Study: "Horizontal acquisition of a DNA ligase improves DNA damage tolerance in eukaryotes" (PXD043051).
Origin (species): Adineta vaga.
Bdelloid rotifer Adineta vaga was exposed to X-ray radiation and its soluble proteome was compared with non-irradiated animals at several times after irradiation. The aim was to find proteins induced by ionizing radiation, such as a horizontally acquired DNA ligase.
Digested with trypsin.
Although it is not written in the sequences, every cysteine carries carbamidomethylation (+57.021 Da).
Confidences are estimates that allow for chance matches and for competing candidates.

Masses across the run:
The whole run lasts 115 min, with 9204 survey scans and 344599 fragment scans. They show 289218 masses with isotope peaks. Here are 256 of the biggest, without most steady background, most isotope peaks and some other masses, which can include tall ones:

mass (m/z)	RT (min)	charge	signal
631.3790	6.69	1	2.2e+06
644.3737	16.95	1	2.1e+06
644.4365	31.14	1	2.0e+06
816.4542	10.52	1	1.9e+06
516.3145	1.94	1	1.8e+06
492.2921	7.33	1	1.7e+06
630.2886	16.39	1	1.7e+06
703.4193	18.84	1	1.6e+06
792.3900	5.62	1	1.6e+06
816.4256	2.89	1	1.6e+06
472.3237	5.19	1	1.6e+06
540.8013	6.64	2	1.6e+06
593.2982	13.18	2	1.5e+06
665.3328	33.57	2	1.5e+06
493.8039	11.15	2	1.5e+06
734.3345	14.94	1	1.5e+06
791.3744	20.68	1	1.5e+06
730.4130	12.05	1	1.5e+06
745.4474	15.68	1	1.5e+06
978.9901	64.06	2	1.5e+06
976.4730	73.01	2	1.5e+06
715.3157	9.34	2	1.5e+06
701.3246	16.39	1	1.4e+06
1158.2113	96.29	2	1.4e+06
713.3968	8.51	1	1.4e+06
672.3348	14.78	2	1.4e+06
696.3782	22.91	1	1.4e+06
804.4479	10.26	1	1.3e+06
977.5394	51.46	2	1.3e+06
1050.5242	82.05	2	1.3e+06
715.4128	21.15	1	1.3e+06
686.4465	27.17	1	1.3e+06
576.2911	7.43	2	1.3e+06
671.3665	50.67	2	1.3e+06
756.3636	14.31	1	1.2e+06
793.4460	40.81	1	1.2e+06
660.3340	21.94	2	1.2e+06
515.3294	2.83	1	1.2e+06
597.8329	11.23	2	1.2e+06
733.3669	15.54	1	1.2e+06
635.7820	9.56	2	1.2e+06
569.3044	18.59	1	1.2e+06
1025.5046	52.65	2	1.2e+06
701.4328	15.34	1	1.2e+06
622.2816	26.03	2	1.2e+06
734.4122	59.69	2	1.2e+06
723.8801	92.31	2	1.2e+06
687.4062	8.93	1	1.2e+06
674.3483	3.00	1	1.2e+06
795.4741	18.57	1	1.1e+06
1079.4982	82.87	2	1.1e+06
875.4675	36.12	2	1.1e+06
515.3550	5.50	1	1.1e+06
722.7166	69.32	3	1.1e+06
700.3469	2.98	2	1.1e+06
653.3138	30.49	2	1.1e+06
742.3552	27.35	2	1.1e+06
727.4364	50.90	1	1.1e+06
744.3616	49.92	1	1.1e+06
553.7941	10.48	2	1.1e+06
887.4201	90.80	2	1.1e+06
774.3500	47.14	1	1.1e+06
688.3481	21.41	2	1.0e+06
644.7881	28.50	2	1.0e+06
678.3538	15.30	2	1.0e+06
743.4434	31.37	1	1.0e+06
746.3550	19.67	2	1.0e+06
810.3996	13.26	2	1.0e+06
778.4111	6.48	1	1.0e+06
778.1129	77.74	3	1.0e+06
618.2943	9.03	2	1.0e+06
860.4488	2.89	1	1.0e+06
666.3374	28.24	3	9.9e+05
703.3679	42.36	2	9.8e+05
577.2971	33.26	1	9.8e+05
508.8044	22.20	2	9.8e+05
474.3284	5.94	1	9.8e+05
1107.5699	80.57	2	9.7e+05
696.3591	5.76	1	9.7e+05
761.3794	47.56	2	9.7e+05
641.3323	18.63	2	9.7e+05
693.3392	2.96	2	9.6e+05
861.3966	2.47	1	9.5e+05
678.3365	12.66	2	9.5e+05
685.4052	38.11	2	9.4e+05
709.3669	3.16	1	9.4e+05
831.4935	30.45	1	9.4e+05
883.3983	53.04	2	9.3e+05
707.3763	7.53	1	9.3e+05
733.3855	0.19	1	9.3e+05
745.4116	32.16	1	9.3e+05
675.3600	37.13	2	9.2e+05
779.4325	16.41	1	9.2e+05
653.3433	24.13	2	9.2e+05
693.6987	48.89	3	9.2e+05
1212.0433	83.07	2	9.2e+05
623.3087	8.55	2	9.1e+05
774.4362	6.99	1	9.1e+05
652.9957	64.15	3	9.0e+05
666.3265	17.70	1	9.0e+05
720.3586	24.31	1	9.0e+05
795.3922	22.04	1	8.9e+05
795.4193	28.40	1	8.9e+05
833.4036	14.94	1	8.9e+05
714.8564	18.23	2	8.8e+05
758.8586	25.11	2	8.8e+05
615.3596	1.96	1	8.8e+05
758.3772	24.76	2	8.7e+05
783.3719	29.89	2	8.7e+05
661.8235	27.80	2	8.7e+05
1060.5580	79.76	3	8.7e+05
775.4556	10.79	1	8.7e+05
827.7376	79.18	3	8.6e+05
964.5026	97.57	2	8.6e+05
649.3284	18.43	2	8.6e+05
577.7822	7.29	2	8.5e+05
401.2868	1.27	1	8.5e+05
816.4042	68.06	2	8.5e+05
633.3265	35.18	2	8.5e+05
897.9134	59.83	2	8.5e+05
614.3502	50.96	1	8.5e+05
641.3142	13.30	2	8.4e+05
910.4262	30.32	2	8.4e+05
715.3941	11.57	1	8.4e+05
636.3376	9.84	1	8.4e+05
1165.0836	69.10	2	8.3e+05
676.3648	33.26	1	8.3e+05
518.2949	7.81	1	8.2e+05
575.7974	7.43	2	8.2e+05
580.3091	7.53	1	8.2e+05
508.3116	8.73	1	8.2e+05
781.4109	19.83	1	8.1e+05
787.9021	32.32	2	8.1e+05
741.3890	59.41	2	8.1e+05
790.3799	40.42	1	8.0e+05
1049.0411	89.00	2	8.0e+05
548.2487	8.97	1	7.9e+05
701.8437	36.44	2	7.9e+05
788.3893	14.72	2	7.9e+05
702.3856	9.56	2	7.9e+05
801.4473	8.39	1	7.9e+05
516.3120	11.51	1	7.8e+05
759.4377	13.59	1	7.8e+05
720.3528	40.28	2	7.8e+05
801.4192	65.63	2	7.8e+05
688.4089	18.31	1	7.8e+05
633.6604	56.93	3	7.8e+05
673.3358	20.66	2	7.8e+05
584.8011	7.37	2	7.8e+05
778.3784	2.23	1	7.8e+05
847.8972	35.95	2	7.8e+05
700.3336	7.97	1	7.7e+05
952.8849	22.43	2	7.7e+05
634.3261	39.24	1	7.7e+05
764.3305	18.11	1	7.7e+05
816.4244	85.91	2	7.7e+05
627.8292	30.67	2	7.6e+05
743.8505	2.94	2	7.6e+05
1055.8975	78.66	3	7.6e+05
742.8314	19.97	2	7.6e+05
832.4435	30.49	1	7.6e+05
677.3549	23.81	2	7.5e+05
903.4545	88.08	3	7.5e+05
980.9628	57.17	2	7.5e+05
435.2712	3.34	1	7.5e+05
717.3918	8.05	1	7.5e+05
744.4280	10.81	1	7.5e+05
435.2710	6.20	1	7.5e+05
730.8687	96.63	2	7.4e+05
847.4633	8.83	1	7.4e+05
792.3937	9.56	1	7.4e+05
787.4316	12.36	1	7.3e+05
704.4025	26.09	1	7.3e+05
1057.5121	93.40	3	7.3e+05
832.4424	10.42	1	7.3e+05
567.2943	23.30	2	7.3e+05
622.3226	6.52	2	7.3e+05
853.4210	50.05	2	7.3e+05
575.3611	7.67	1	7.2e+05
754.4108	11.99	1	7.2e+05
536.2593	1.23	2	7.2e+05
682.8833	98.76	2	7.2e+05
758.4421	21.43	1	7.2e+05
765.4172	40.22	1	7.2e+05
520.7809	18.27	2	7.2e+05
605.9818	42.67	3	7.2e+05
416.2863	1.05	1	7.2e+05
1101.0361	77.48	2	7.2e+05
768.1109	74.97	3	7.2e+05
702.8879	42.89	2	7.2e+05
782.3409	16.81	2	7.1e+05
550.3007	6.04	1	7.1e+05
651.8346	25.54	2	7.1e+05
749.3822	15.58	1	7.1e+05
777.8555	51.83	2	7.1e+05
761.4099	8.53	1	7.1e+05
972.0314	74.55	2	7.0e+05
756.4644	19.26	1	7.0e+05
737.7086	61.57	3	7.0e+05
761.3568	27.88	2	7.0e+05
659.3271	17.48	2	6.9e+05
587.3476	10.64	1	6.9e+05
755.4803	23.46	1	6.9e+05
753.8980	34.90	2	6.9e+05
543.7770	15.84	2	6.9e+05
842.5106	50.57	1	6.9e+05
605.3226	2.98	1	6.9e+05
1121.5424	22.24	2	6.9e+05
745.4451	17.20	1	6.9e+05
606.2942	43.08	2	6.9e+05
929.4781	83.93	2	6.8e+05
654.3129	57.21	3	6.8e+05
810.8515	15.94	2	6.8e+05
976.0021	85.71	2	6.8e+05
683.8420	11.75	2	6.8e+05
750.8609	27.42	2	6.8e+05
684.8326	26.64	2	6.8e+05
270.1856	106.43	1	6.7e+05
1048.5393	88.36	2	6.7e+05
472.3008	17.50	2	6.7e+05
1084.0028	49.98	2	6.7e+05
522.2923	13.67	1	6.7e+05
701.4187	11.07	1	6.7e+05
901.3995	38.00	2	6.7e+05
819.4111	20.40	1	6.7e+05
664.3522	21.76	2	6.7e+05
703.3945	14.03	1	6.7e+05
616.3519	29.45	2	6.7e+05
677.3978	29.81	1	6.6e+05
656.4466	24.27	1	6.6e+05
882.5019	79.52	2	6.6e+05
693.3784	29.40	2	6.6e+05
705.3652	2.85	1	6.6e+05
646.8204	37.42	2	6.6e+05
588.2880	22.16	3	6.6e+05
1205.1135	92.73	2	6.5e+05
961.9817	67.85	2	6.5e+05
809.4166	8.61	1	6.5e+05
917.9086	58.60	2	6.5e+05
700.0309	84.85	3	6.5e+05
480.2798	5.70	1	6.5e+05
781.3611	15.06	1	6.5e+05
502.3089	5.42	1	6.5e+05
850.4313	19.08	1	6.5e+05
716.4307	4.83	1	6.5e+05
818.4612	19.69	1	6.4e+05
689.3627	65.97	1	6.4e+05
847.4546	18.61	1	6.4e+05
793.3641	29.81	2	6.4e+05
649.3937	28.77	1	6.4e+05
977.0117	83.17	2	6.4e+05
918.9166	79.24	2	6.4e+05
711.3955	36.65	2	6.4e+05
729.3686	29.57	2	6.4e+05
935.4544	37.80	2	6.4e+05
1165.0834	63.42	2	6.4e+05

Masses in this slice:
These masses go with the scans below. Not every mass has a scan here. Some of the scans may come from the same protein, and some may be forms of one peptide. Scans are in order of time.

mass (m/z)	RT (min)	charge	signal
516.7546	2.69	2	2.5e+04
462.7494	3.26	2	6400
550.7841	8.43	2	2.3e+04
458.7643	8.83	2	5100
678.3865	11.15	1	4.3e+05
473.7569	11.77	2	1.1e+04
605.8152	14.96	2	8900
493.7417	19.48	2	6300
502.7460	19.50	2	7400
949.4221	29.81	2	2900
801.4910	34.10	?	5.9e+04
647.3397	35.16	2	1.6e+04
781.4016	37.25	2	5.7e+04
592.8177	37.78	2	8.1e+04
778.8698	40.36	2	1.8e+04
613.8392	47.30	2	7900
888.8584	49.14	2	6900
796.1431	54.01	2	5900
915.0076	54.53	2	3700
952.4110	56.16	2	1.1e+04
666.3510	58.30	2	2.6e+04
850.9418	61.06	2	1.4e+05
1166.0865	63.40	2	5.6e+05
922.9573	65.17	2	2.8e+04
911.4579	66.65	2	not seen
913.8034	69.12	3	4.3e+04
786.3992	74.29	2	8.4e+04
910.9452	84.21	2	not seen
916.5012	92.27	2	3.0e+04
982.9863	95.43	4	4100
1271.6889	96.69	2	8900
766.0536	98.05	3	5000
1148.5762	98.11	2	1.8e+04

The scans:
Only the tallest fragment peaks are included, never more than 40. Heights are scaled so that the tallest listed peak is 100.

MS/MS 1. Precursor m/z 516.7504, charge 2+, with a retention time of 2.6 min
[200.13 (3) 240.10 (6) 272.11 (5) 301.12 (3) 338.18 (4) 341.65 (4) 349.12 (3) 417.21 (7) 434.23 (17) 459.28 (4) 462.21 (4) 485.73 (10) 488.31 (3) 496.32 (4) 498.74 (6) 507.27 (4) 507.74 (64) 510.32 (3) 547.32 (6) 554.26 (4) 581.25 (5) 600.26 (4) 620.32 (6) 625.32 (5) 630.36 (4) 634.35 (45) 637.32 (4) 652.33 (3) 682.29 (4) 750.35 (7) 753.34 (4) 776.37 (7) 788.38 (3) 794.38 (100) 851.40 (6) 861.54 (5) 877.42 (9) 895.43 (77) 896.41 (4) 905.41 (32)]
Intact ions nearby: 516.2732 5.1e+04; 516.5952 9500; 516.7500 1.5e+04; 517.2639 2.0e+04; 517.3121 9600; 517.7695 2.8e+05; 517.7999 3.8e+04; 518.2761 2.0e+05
Proposed sequence: HTCSITASR, good, 95%
Explained peaks:
b6-H2O++	341.65
int. TCS	349.12
y4-NH3	417.21
y4	434.23
int. TCSI	462.21
precursor-H2O++	507.74
y5	547.32
b5-H2O	581.25
y6	634.35
b6-H2O	682.29
b7-H2O	753.34
y7-H2O	776.37
y7	794.38
y8-H2O	877.42
y8	895.43

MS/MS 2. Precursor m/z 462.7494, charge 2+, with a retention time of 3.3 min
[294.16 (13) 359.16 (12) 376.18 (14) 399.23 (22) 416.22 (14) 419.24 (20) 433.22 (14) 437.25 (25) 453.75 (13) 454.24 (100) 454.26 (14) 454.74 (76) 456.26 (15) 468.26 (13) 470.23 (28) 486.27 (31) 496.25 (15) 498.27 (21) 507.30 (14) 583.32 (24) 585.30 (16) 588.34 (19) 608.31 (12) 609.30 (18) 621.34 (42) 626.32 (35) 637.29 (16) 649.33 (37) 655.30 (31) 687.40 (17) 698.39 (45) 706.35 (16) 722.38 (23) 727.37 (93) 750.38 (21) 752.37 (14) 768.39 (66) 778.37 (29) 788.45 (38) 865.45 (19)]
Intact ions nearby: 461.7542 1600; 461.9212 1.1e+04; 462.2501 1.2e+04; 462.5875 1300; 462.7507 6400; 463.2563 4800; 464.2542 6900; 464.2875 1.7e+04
Proposed sequence: RLESYTR, good, 90%
Explained peaks:
y6-NH3++	376.18
b3	399.23
precursor-H2O++	453.75
precursor-NH3++	454.24
b4-H2O	468.26
b4	486.27
a5	621.34
y5-H2O	637.29
b5	649.33
y5	655.30
a6	722.38
b6	750.38
y6	768.39

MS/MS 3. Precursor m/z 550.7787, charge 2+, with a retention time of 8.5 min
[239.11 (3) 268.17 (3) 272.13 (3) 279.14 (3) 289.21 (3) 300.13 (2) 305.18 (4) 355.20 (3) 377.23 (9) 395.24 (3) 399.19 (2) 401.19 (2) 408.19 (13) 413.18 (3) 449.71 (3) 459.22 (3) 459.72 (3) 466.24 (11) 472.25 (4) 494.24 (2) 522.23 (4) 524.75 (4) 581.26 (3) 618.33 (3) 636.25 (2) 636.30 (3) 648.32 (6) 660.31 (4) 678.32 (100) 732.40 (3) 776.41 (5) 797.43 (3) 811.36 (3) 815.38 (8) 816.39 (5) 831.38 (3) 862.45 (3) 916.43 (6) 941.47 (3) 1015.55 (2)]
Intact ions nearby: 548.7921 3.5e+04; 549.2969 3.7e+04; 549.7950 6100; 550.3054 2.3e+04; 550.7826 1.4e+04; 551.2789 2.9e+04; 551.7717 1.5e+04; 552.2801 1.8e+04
Proposed sequence: LATHPDYQR, firm, 98%
Explained peaks:
int. TH	239.11
y6-H2O++	399.19
y6++	408.19
y7-H2O++	449.71
y3	466.24
y8++	494.24
y4	581.26
y5-H2O	660.31
y5	678.32
y6	815.38
y7	916.43

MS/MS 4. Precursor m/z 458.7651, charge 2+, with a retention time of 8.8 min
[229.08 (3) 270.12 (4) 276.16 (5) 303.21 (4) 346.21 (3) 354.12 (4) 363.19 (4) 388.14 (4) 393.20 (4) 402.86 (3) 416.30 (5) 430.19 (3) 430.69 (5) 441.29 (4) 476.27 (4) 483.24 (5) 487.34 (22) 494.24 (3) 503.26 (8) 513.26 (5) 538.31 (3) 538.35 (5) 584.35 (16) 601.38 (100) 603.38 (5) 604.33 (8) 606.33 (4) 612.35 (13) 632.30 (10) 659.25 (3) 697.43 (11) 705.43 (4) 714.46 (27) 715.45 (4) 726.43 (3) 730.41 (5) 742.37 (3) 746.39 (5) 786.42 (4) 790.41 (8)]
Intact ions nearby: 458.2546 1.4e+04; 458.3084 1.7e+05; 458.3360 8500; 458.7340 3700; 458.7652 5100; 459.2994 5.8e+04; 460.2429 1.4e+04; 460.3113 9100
Proposed sequence: SDINALKR, firm, 99%
Explained peaks:
b7-NH3++	363.19
y3	416.30
b4	430.19
y4	487.34
y5-NH3	584.35
y5	601.38
y6-NH3	697.43
y6	714.46

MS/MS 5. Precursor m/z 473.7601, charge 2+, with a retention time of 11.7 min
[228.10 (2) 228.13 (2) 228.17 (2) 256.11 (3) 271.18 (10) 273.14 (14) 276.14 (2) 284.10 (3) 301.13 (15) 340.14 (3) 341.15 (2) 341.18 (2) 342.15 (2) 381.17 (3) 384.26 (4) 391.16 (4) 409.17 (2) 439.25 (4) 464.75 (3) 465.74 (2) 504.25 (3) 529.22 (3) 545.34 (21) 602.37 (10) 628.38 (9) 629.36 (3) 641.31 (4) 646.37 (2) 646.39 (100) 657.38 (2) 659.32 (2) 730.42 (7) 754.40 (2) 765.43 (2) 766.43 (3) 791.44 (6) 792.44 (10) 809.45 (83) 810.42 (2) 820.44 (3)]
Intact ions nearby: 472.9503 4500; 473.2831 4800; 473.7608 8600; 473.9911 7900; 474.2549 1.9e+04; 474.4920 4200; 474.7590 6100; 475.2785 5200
Proposed sequence: HYTGSILR, firm, 99%
Explained peaks:
y2-NH3	271.18
a2	273.14
b2	301.13
y3-NH3	384.26
int. YTGS	409.17
precursor-H2O++	464.75
y5	545.34
y6-H2O	628.38
y6-NH3	629.36
b6-H2O	641.31
y6	646.39
b6	659.32
b7-H2O	754.40
y7-H2O	791.44
y7	809.45

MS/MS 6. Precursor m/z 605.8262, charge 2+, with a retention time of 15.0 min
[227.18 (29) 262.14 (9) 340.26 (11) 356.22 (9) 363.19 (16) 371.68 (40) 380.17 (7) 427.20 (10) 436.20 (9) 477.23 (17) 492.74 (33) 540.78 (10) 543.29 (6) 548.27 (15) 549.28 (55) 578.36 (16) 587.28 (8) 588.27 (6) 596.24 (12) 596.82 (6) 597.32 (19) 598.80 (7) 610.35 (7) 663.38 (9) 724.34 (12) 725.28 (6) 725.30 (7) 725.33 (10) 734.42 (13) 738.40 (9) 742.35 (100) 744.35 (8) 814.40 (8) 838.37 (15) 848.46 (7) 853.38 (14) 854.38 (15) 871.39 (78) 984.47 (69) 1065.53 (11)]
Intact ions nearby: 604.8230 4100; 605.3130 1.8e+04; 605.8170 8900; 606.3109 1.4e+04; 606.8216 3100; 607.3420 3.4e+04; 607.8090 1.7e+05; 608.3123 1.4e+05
Proposed sequence: LLIEHGANTDK, firm, 99%
Explained peaks:
b2	227.18
y2	262.14
b3	340.26
int. LIE	356.22
y3	363.19
y7++	371.68
int. HGAN	380.17
y8-H2O++	427.20
y8++	436.20
y4	477.23
y9++	492.74
y5	548.27
y10++	549.28
y6-H2O	587.28
y6-NH3	588.27
precursor-H2O++	596.82
precursor-NH3++	597.32
b6	663.38
y7-H2O	724.34
b7	734.42
y7	742.35
b8	848.46
y8-H2O	853.38
y8-H2O isotope	854.38
y8	871.39
y9	984.47

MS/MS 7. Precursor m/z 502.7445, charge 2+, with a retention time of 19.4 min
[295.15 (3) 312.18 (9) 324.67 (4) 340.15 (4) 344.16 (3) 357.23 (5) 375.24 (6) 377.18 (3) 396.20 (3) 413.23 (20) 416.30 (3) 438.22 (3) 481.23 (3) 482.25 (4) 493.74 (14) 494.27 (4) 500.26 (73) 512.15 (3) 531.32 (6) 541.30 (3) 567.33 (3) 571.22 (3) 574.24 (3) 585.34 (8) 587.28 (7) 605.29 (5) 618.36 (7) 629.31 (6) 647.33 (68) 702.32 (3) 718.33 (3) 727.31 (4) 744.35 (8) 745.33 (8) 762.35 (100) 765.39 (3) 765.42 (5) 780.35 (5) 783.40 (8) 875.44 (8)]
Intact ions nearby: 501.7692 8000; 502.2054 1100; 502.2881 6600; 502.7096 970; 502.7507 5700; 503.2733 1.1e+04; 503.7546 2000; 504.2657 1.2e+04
Proposed sequence: ELDFSTHR, firm, 99%
Explained peaks:
y2-NH3	295.15
y2	312.18
b3-H2O	340.15
y3-NH3	396.20
y3	413.23
y7++	438.22
y4-H2O	482.25
precursor-H2O++	493.74
y4	500.26
b5-H2O	574.24
y5-H2O	629.31
y5	647.33
y6-H2O	744.35
y6-NH3	745.33
y6	762.35
y7	875.44

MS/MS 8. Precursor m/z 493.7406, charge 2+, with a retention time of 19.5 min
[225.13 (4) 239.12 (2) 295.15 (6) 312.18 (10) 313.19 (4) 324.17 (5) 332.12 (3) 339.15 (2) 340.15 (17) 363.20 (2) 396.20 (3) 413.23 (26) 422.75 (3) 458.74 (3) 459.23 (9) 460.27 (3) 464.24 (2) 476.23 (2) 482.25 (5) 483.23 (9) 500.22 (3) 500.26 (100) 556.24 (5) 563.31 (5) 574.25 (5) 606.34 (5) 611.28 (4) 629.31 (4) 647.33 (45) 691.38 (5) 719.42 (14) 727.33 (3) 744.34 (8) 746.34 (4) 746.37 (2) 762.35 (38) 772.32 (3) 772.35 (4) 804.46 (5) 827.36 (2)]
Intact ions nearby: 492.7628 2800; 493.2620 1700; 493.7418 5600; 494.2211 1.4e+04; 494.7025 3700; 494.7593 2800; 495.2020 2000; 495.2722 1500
Compared with scan 7, the neutral mass is about 18.01 Da lighter. The peaks in common include scan 7's y2, y3, y4, y5 and y6.
Proposed sequence: [-18.0106]-ELDFSTHR, fair, 75%; alternatively other, speculative, 25%
Explained peaks:
b2	225.13
y2-NH3	295.15
y2	312.18
y5++	324.17
b3	340.15
y3-NH3	396.20
y3	413.23
y4-H2O	482.25
y4-NH3	483.23
y4	500.26
b5-H2O	556.24
b5	574.25
y5-H2O	629.31
y5	647.33
y6-H2O	744.34
y6	762.35

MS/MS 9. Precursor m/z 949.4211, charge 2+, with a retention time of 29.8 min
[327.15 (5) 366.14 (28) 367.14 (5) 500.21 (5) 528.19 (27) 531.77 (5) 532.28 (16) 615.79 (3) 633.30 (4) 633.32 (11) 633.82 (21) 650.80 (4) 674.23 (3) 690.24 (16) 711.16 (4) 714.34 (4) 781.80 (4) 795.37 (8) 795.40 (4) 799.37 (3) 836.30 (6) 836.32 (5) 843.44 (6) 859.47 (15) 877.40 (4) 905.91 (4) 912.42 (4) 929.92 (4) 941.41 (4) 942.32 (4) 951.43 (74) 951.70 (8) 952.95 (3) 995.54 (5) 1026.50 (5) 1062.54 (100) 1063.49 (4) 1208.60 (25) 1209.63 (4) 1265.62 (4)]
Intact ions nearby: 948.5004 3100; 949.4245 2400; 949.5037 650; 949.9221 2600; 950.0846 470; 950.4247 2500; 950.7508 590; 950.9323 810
Proposed sequence: no reliable match

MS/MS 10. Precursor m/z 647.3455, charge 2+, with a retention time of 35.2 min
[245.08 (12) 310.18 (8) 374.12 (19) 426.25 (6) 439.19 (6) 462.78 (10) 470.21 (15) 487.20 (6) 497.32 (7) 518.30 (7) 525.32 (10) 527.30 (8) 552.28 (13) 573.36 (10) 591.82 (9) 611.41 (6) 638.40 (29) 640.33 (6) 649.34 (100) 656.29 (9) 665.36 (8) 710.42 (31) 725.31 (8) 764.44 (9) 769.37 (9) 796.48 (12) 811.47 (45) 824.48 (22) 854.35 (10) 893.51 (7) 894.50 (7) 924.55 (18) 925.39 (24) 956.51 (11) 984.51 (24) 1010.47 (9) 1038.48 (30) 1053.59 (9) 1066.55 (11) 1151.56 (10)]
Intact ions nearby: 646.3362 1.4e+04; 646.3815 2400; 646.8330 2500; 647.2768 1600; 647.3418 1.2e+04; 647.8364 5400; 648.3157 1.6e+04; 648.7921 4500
Proposed sequence: ARPTVLWCYK, firm, 99%
Explained peaks:
y2	310.18
b4	426.25
y3	470.21
a5	497.32
b5	525.32
b6	638.40
y4	656.29
y5	769.37
a7	796.48
b7	824.48
a8	956.51
b8	984.51
y8	1066.55

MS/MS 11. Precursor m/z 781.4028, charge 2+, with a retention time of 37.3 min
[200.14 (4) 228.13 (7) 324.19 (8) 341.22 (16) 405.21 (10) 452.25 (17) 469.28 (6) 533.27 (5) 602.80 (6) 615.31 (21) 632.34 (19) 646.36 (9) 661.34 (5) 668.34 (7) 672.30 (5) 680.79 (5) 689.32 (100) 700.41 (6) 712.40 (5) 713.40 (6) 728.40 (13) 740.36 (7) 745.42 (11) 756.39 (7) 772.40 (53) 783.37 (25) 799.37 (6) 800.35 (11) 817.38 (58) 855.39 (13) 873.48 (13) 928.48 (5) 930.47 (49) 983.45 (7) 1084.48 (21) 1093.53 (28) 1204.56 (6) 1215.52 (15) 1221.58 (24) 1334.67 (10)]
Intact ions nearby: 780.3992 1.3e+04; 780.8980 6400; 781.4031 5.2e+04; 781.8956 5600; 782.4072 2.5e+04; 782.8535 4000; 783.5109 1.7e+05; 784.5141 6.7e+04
Proposed sequence: QVIQYIQPNESSR, firm, 99%
Explained peaks:
a2	200.14
b2	228.13
b3-NH3	324.19
b3	341.22
int. IQY	405.21
b4-NH3	452.25
b4	469.28
int. QYIQ	533.27
b5-NH3	615.31
b5	632.34
y6-NH3	672.30
y6	689.32
b6-NH3	728.40
b6	745.42
precursor-H2O++	772.40
y7-H2O	799.37
y7-NH3	800.35
y7	817.38
b7	873.48
y8	930.47
y9	1093.53
y10-NH3	1204.56
y10	1221.58
y11	1334.67

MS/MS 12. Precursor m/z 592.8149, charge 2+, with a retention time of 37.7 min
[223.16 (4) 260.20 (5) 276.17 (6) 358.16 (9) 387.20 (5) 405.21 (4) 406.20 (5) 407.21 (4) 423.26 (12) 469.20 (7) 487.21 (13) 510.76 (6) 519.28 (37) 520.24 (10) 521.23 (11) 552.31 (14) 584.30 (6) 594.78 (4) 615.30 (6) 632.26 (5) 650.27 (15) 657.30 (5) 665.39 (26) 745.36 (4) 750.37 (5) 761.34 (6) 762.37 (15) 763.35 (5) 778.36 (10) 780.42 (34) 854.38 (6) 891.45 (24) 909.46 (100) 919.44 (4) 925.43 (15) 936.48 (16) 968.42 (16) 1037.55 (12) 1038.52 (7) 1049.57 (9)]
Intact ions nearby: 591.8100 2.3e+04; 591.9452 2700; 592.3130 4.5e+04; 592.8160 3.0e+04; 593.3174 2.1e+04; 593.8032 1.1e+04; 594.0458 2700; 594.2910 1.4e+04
Proposed sequence: FKEDLYELK, tentative, 55%; alternatively FKDELYELK, speculative, 15%; alternatively other, speculative, 30%
The order of two neighbouring residues is in doubt.
Explained peaks for the first candidate:
y2	260.20
b2	276.17
int. EDL	358.16
b3-H2O	387.20
b3	405.21
int. LYE	406.20
b8-H2O++	510.76
y8++	519.28
b4	520.24
y4	552.31
precursor-NH3++	584.30
y5	665.39
y6	780.42
y7-H2O	891.45
y7	909.46
b7	925.43
y8	1037.55
b8	1038.52

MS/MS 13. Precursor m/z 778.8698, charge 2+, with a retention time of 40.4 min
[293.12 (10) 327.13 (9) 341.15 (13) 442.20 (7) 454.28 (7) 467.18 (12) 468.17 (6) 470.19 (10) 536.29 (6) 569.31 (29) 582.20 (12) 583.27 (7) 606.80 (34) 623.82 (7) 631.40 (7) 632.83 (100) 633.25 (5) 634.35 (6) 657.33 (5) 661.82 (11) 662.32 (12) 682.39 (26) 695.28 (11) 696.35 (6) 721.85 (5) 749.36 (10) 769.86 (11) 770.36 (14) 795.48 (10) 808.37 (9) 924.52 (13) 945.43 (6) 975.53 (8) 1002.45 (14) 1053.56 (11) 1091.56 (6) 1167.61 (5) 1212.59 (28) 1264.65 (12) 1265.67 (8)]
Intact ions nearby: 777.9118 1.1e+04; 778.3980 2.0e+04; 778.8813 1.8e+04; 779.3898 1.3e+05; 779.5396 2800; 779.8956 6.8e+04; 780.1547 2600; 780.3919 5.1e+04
Proposed sequence: DTQPIGHLIDCCK, firm, 99%
Explained peaks:
b3-H2O	327.13
b4	442.20
y3	467.18
y4	582.20
y10++	606.80
int. PIGHLI	631.40
y11-H2O++	661.82
y11-NH3++	662.32
y5	695.28
b7	749.36
precursor-H2O++	769.86
precursor-NH3++	770.36
y6	808.37
y7	945.43
b9	975.53
y8	1002.45
y10	1212.59

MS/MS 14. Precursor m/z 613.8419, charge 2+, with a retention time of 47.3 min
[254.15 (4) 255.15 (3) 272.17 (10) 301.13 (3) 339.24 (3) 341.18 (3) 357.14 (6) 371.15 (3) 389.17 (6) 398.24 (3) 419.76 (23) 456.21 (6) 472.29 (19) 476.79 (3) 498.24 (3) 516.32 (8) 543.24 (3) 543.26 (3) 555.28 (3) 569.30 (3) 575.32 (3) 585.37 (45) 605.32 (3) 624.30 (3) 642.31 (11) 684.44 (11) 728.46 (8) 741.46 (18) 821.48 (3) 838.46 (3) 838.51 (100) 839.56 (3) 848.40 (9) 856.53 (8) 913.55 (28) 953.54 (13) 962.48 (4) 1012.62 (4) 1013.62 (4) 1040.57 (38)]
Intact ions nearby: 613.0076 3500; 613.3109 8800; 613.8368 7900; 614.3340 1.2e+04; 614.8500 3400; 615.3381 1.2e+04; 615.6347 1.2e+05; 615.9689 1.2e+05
Proposed sequence: SVSDPGVISIPR, firm, 99%
Explained peaks:
int. PGV	254.15
y2	272.17
int. SDPG	357.14
b4-H2O	371.15
b4	389.17
y8++	419.76
y4	472.29
b6	543.24
y5	585.37
precursor-NH3++	605.32
b7-H2O	624.30
b7	642.31
y6	684.44
y7	741.46
y8-NH3	821.48
y8	838.51
y9	953.54
y10	1040.57

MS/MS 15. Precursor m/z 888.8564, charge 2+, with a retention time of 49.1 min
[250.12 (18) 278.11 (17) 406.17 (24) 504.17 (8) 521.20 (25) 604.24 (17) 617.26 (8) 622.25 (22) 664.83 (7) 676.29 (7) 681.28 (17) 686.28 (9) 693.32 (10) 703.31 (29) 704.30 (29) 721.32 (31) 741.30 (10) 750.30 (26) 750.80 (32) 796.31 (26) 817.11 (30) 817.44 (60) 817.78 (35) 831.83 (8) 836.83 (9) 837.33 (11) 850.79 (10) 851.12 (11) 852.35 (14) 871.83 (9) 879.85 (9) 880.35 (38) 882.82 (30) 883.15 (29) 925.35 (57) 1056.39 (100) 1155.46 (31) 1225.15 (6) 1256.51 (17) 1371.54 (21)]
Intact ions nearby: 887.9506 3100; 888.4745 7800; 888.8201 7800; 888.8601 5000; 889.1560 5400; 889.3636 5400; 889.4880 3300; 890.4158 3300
Proposed sequence: NYQDTVMEDDEFDR, firm, 99%
Explained peaks:
a2	250.12
b2	278.11
b3	406.17
b4-NH3	504.17
b4	521.20
b5-H2O	604.24
b5	622.25
y5	681.28
y11++	686.28
a6	693.32
b6-H2O	703.31
b6-NH3	704.30
b6	721.32
y12-H2O++	741.30
y12++	750.30
y12++ isotope	750.80
y6	796.31
y13++	831.83
b7	852.35
precursor-H2O++	879.85
precursor-NH3++	880.35
y7	925.35
y8	1056.39
y9	1155.46
y10	1256.51
y11	1371.54

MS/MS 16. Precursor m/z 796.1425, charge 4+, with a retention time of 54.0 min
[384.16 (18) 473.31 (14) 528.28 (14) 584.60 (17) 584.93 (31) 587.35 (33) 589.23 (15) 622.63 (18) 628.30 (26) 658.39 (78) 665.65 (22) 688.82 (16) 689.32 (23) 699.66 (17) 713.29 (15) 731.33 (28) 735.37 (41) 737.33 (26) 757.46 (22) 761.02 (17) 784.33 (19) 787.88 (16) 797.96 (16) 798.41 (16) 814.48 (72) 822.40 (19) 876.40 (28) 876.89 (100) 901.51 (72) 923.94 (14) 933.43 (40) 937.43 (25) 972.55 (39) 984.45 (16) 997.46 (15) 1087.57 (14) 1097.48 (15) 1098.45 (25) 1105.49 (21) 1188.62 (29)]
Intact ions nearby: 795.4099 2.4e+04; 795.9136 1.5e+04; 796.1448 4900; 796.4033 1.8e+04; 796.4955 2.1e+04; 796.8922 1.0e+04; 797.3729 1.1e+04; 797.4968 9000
Proposed sequence: no peptide assigned

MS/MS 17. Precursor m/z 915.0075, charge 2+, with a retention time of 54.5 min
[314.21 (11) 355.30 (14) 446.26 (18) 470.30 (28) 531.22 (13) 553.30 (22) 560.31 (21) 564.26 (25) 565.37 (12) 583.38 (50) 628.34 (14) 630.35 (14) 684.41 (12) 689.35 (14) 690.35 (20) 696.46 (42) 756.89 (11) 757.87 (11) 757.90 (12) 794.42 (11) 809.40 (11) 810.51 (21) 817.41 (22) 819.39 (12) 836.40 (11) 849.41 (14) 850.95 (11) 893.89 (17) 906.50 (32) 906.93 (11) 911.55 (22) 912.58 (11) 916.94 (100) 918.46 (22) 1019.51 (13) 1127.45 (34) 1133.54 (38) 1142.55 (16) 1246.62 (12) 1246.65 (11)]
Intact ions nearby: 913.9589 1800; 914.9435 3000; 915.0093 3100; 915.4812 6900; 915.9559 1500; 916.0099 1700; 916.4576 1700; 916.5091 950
Proposed sequence: not identified

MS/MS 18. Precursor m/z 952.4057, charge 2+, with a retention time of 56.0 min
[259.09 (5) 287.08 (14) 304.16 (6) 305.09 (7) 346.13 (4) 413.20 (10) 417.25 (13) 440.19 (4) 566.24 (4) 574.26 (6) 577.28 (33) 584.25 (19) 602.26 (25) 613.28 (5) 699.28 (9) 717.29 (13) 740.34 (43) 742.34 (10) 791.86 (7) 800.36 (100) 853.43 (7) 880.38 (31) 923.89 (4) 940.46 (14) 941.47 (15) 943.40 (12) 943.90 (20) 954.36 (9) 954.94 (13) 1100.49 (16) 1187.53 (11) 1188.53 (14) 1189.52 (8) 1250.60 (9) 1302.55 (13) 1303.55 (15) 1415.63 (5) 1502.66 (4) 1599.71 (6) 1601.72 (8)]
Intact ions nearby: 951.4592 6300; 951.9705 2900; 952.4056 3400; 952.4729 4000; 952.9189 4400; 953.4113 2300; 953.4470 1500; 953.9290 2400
Proposed sequence: GSCPSLDSCSLYCIER, firm, 99%
Explained peaks:
b3-H2O	287.08
y2	304.16
b3	305.09
int. PSLD	413.20
y3	417.25
a6	574.26
y4	577.28
b6-H2O	584.25
b6	602.26
b7-H2O	699.28
b7	717.29
y5	740.34
y13++	800.36
y6	853.43
y14++	880.38
y15++	923.89
y7	940.46
y7 isotope	941.47
precursor-H2O++	943.40
precursor-H2O++ isotope	943.90
y8	1100.49
y9	1187.53
y9 isotope	1188.53
y10	1302.55
y10 isotope	1303.55
y11	1415.63
y12	1502.66
y13	1599.71

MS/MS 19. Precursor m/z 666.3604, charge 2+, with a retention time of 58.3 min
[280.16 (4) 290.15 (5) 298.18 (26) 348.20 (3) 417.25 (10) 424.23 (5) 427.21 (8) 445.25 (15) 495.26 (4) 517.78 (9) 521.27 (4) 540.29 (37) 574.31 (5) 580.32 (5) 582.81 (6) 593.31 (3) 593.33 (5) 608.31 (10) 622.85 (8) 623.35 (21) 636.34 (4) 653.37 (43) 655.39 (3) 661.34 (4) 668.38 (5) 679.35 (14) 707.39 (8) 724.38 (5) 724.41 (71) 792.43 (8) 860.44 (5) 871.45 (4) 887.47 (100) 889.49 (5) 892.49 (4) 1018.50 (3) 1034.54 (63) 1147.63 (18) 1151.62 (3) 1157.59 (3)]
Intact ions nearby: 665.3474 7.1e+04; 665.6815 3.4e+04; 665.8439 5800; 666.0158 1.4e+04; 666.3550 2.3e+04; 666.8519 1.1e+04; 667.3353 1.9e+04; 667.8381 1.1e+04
Proposed sequence: SPLFYAIIHDR, firm, 99%
Explained peaks:
b3-H2O	280.16
y2	290.15
b3	298.18
int. YAI	348.20
a4	417.25
int. LFY	424.23
y3	427.21
b4	445.25
int. LFYA	495.26
y8++	517.78
int. PLFY	521.27
y4	540.29
y9++	574.31
a5	580.32
b5	608.31
y10++	622.85
y5-NH3	636.34
y5	653.37
b6-H2O	661.34
b6	679.35
y6-NH3	707.39
y6	724.41
b7	792.43
y7	887.47
y8	1034.54
y9	1147.63
b10	1157.59

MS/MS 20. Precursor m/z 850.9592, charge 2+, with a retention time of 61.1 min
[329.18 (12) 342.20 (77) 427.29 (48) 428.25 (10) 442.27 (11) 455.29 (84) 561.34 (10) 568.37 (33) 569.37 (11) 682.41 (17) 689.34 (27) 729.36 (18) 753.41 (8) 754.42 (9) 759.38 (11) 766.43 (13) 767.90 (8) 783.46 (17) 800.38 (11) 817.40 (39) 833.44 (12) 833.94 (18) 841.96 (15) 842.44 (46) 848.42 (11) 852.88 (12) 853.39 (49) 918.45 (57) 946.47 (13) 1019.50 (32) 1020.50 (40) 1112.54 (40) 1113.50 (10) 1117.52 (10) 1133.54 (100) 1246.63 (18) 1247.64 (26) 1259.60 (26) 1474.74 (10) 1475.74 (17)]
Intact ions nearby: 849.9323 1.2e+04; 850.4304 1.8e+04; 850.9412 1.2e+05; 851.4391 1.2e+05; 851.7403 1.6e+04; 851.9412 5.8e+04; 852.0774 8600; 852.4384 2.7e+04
Proposed sequence: no reliable match

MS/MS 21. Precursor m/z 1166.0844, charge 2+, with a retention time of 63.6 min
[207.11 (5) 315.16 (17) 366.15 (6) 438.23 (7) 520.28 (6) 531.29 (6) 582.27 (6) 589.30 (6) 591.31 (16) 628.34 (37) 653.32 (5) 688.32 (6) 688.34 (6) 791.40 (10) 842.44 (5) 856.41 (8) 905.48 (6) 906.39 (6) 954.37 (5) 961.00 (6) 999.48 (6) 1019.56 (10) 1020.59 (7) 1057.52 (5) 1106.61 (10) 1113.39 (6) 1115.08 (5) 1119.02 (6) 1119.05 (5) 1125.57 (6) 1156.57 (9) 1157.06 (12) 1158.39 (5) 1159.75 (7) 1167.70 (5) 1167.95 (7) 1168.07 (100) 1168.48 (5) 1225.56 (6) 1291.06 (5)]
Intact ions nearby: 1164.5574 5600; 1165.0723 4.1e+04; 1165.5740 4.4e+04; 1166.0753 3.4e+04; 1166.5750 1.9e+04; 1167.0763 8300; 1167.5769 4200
Proposed sequence: unidentified
Some peaks fit a peptide that may have been co-isolated: KDLYANTVLSGGTSMYPGIADR (2+, m/z 1165.08): b4 520.28, y5 531.29, b5 591.31, y6 628.34, b8 905.48

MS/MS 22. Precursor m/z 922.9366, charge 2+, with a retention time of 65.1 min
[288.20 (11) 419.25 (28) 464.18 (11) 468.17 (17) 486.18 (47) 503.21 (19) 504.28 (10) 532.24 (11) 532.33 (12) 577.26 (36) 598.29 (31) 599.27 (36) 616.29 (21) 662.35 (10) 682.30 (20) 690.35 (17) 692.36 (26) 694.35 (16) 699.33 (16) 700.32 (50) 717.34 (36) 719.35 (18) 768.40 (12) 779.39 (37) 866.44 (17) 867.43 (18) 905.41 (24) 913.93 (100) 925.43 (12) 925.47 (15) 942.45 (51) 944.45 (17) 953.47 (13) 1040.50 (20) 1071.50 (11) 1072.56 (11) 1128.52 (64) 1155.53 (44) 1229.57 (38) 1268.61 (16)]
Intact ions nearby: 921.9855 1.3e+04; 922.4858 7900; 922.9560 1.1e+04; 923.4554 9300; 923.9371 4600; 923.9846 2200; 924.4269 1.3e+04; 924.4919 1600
Proposed sequence: QTASDLTGEYSCIMIR, firm, 99%
Explained peaks:
y2	288.20
y3	419.25
b5-NH3	486.18
b5	503.21
y4	532.33
b6-H2O	598.29
b6-NH3	599.27
b6	616.29
y5	692.36
b7-H2O	699.33
b7-NH3	700.32
b7	717.34
y6	779.39
precursor-H2O++	913.93
y7-NH3	925.43
y7	942.45
y8	1071.50
y9	1128.52
y10	1229.57

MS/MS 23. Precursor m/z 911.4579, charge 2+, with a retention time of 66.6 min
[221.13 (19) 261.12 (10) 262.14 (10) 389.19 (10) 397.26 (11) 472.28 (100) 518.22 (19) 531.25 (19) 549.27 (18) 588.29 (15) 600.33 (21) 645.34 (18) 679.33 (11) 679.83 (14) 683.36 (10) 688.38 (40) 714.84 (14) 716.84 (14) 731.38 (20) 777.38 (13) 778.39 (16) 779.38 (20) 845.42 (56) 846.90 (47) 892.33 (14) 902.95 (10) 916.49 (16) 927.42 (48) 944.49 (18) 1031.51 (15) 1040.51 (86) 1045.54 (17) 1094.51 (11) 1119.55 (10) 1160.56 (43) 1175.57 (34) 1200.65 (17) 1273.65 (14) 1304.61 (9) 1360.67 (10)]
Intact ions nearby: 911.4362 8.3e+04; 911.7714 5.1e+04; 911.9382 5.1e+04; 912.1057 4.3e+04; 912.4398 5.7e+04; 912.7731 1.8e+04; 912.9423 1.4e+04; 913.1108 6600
Proposed sequence: unassigned

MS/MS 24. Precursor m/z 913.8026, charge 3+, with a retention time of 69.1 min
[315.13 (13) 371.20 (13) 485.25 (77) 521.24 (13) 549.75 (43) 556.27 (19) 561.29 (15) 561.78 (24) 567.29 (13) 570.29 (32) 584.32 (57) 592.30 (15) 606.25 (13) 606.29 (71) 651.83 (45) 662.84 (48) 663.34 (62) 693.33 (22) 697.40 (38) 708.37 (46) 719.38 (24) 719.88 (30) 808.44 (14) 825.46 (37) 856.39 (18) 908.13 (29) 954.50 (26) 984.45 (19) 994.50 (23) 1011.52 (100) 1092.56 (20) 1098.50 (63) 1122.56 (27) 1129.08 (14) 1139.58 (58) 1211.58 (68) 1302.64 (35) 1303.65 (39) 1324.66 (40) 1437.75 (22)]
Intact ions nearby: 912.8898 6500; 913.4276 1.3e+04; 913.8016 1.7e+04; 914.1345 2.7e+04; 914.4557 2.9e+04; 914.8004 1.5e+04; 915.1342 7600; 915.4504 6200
Proposed sequence: [+42.0106]-SINQAHYQGGLLLYQGEQIVNHSK, firm, 99%
Explained peaks:
int. QGE	315.13
y3	371.20
y4	485.25
b9++	521.24
b10++	549.75
b5	556.27
y10-H2O++	561.29
y10-NH3++	561.78
y5-NH3	567.29
y10++	570.29
y5	584.32
b11++	606.29
y11++	651.83
b12++	662.84
b12++ isotope	663.34
b6	693.33
y6	697.40
y12++	708.37
b13++	719.38
b13++ isotope	719.88
y7-NH3	808.44
y7	825.46
b7	856.39
precursor-NH3+++	908.13
y8	954.50
b8	984.45
y9-NH3	994.50
y9	1011.52
y19++	1092.56
b10	1098.50
y10-NH3	1122.56
y10	1139.58
b11	1211.58
y11	1302.64
y11 isotope	1303.65
b12	1324.66
b13	1437.75

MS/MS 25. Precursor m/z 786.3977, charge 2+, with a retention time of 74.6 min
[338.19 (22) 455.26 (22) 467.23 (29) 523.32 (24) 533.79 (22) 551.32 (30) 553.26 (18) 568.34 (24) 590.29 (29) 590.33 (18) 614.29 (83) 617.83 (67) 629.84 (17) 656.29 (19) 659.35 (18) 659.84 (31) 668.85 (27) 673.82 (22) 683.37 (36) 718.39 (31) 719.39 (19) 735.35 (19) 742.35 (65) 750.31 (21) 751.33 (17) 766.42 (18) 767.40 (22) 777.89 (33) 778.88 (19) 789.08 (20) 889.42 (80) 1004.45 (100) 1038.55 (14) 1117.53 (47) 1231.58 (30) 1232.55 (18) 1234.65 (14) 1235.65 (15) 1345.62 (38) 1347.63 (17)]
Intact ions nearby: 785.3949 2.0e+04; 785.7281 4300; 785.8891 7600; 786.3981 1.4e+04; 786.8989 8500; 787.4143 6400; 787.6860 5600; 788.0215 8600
Proposed sequence: LLNNLDFQFEYR, firm, 99%
Explained peaks:
y2	338.19
b4	455.26
y3	467.23
b5-NH3	551.32
b5	568.34
y4	614.29
b6	683.37
y5	742.35
precursor-NH3++	777.89
y6	889.42
y7	1004.45
y8	1117.53
y9	1231.58
y10	1345.62

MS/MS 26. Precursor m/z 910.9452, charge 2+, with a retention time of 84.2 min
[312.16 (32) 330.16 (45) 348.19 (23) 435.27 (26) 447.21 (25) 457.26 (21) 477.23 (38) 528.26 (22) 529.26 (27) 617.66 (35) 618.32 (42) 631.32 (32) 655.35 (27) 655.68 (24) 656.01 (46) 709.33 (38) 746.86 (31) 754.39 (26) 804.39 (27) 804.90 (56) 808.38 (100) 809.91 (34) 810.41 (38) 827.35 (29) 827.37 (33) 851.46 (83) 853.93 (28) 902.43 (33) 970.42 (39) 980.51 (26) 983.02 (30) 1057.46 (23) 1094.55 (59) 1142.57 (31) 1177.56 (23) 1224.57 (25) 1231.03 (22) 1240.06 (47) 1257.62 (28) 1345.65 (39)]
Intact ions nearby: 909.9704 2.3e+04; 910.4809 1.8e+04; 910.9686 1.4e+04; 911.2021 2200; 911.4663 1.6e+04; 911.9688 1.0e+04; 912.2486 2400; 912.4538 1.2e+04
Proposed sequence: DTLFSYNESSELFLR, firm, 99%
Explained peaks:
b3-H2O	312.16
b3	330.16
int. LFS	348.19
y3	435.27
b4	477.23
b6-H2O	709.33
y7	851.46
precursor-NH3++	902.43
b8	970.42
y8	980.51
b9	1057.46
y9	1094.55
y10	1257.62

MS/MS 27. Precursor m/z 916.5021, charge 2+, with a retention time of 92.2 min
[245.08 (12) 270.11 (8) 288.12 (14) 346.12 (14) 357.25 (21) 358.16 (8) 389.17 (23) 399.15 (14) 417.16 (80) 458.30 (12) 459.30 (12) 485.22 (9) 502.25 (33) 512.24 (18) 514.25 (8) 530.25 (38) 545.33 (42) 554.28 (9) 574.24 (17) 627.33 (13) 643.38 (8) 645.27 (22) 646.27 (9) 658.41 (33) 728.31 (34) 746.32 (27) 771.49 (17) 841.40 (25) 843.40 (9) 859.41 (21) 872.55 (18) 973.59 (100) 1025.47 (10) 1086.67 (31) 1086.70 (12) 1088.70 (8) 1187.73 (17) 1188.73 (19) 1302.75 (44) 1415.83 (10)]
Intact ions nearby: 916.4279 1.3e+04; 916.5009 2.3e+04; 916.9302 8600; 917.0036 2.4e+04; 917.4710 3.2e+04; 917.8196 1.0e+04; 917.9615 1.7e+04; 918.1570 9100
Proposed sequence: ATDEIDTITTILSTPLK, firm, 99%
Explained peaks:
int. DE	245.08
b3-H2O	270.11
b3	288.12
int. TDE	346.12
y3	357.25
int. DEI	358.16
a4	389.17
b4-H2O	399.15
b4	417.16
y4	458.30
a5	502.25
b5-H2O	512.24
b5	530.25
y5	545.33
b6	645.27
y6	658.41
b7-H2O	728.31
b7	746.32
y7	771.49
b8-H2O	841.40
b8	859.41
y8	872.55
y9	973.59
y10	1086.67
y11	1187.73
y11 isotope	1188.73
y12	1302.75
y13	1415.83

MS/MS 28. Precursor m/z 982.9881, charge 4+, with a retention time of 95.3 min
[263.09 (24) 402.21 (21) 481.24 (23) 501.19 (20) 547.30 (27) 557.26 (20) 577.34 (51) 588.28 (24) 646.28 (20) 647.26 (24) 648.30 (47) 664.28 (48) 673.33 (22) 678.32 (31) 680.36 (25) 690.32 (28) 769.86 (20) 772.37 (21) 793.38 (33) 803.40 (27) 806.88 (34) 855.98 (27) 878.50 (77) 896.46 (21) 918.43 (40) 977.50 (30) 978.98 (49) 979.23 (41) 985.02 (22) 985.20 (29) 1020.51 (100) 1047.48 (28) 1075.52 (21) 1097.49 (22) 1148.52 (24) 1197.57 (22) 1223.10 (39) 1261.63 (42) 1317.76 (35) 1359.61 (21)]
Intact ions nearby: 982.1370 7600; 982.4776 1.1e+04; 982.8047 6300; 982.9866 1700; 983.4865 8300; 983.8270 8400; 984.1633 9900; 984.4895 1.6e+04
Proposed sequence: NLIHVMYENEQLTLTNHELVELFTEDLGSHFDK, good, 90%
Explained peaks:
y7++	402.21
int. ENEQ	501.19
b5	577.34
y11++	648.30
y6	690.32
b13++	793.38
y7	803.40
y8	918.43
y9	1047.48
b9-NH3	1097.49
y10	1148.52
y21++	1223.10
b32+++	1261.63

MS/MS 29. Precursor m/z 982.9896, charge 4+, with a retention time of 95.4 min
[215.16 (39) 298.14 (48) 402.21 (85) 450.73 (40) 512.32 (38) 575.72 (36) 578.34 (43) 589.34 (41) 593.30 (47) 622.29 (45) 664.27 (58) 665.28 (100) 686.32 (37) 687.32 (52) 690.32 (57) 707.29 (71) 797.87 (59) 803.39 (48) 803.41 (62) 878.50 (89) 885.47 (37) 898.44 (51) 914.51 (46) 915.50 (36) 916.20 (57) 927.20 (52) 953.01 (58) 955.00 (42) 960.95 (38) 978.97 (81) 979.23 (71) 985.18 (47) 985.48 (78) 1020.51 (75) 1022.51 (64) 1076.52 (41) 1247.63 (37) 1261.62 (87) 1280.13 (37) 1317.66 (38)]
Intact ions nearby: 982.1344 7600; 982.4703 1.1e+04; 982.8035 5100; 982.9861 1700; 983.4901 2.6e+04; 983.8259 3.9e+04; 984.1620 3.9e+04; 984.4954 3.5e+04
Same precursor as scan 28 and at about the same time. The peaks in common include scan 28's b32+++, y6, y7 and y7++.
Proposed sequence: NLIHVMYENEQLTLTNHELVELFTEDLGSHFDK, tentative, 60%; alternatively other, tentative, 40%
Explained peaks:
y7++	402.21
b10++	622.29
b11++	686.32
y6	690.32
y7	803.41
b32+++	1261.62
b22++	1317.66

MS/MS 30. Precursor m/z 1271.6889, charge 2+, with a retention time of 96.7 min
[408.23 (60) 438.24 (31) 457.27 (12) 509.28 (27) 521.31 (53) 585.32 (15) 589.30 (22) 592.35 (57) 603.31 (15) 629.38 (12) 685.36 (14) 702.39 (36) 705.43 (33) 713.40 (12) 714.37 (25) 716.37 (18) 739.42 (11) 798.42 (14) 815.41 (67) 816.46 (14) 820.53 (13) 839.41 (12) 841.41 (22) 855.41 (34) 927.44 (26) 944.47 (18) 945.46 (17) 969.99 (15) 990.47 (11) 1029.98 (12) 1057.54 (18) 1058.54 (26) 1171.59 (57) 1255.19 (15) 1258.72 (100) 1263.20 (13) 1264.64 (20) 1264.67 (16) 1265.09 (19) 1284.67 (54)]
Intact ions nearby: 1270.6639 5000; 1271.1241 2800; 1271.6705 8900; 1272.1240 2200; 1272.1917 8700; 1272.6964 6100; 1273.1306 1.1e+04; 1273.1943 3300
Proposed sequence: TIEQLETELNLPQSQLLALFNK, firm, 99%
Explained peaks:
y3	408.23
y4	521.31
b5	585.32
y5	592.35
y6	705.43
b6	714.37
b7	815.41
b8-NH3	927.44
b9	1057.54
b10	1171.59
y11	1258.72
b11	1284.67

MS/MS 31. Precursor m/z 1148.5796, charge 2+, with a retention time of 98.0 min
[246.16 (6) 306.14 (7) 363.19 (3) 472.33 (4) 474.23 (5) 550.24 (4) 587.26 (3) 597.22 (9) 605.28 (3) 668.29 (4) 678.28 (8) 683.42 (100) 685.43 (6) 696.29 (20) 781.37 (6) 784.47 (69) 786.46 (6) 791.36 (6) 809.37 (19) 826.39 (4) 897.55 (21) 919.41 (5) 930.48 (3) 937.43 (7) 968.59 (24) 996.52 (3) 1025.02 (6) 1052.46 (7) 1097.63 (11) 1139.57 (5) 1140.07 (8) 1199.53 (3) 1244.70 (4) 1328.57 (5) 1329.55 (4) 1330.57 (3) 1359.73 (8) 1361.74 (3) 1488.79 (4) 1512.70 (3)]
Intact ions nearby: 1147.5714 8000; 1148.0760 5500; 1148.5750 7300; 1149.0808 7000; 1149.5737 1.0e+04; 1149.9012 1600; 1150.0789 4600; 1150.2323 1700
Proposed sequence: TFGMCVLQDFEALTPNLLAR, firm, 99%
Explained peaks:
y2	246.16
b3	306.14
y4	472.33
b5	597.22
a6	668.29
b6-H2O	678.28
y6	683.42
b6	696.29
a7	781.37
y7	784.47
b7-H2O	791.36
b7	809.37
y8	897.55
b8-H2O	919.41
y16++	930.48
b8	937.43
y9	968.59
b9	1052.46
y10	1097.63
precursor-H2O++	1139.57
precursor-NH3++	1140.07
b10	1199.53
y11	1244.70
b11	1328.57
y12	1359.73
b13	1512.70

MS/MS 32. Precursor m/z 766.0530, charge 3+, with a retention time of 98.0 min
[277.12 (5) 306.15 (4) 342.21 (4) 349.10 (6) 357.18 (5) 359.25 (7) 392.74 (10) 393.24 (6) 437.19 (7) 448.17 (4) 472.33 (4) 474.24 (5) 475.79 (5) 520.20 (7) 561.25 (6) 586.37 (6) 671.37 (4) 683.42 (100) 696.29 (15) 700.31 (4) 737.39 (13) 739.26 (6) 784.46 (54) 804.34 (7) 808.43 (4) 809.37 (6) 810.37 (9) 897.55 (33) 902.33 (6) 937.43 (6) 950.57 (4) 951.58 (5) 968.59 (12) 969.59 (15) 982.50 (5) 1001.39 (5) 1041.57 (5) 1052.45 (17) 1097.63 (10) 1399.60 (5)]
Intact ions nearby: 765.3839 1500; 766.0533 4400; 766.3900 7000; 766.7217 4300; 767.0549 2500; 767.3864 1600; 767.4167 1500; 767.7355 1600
The same neutral mass as scan 31, at another charge and at about the same time. The peaks in common include that scan's b8, b9, y4, y6, y7, y8, y9 and y10.
Proposed sequence: TFGMCVLQDFEALTPNLLAR, firm, 99%
Explained peaks:
int. FE	277.12
b3	306.15
y6++	342.21
int. GMC	349.10
y7++	392.74
b4	437.19
int. GMCV	448.17
y4	472.33
y9-H2O++	475.79
int. QDFE	520.20
y5	586.37
y12-H2O++	671.37
y6	683.42
b6	696.29
y7	784.46
b7	809.37
y8	897.55
b8	937.43
y9-H2O	950.57
y9-NH3	951.58
y9	968.59
b9	1052.45
y10	1097.63
b12	1399.60

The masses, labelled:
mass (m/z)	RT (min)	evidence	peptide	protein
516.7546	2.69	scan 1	HTCSITASR	RNA cytidine acetyltransferase (A0A813TAL9)
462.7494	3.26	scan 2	RLESYTR	RNA cytidine acetyltransferase (A0A813TAL9)
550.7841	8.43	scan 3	LATHPDYQR	RNA cytidine acetyltransferase (A0A813TAL9)
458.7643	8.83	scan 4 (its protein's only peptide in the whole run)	SDINALKR	Uncharacterized protein (A0A814U7W8) (rests on one peptide)
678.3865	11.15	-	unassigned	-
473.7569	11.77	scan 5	HYTGSILR	Uncharacterized protein (A0A814Q7G4)
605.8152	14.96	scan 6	LLIEHGANTDK	a variant or close relative of Uncharacterized protein (A0A814Q7G4)
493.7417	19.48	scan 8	[-18.0106]-ELDFSTHR (uncertain)	RNA cytidine acetyltransferase (A0A813TAL9), if the peptide is right
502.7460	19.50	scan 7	ELDFSTHR	RNA cytidine acetyltransferase (A0A813TAL9)
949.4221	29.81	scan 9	unassigned	-
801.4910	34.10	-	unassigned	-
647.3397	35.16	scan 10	ARPTVLWCYK	RNA cytidine acetyltransferase (A0A813TAL9)
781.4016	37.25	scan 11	QVIQYIQPNESSR	RNA cytidine acetyltransferase (A0A813TAL9)
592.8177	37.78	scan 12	FKEDLYELK (uncertain)	-
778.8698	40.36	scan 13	DTQPIGHLIDCCK	a variant or close relative of RNA cytidine acetyltransferase (A0A813TAL9)
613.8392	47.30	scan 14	SVSDPGVISIPR	RNA cytidine acetyltransferase (A0A813TAL9)
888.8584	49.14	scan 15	NYQDTVMEDDEFDR	Uncharacterized protein (A0A814Q7G4)
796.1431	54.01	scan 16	unassigned	-
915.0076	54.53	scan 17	unassigned	-
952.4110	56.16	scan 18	GSCPSLDSCSLYCIER	a variant or close relative of RNA cytidine acetyltransferase (A0A813TAL9)
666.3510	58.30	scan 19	SPLFYAIIHDR	a variant or close relative of Uncharacterized protein (A0A814Q7G4)
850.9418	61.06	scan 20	unassigned	-
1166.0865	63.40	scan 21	unassigned	-
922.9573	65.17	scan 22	QTASDLTGEYSCIMIR	RNA cytidine acetyltransferase (A0A813TAL9)
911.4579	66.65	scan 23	unassigned	-
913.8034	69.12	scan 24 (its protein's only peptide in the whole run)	[+42.0106]-SINQAHYQGGLLLYQGEQIVNHSK	GRAM domain-containing protein (A0A815YTZ5) (rests on one peptide)
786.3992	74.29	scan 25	LLNNLDFQFEYR	Uncharacterized protein (A0A814Q7G4)
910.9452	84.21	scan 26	DTLFSYNESSELFLR	RNA cytidine acetyltransferase (A0A813TAL9)
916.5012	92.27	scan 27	ATDEIDTITTILSTPLK	Uncharacterized protein (A0A814Q7G4)
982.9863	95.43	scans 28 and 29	NLIHVMYENEQLTLTNHELVELFTEDLGSHFDK	Uncharacterized protein (A0A814Q7G4)
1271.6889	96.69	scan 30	TIEQLETELNLPQSQLLALFNK	RNA cytidine acetyltransferase (A0A813TAL9)
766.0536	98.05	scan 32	TFGMCVLQDFEALTPNLLAR	RNA cytidine acetyltransferase (A0A813TAL9)
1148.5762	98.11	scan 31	TFGMCVLQDFEALTPNLLAR	RNA cytidine acetyltransferase (A0A813TAL9)

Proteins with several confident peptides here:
- Scans 1, 2, 3, 7, 10, 11, 13, 14, 18, 22, 26, 30, 31 and 32: 13 peptides of RNA cytidine acetyltransferase (EDS130_LOCUS5079, A0A813TAL9, Adineta ricciae) or of its close relatives. Scan 8 may belong here too.
- Scans 5, 6, 15, 19, 25, 27 and 28: 7 peptides of Uncharacterized protein (EDS130_LOCUS20778, A0A814Q7G4, Adineta ricciae) or of its close relatives. Scan 29 may belong here too.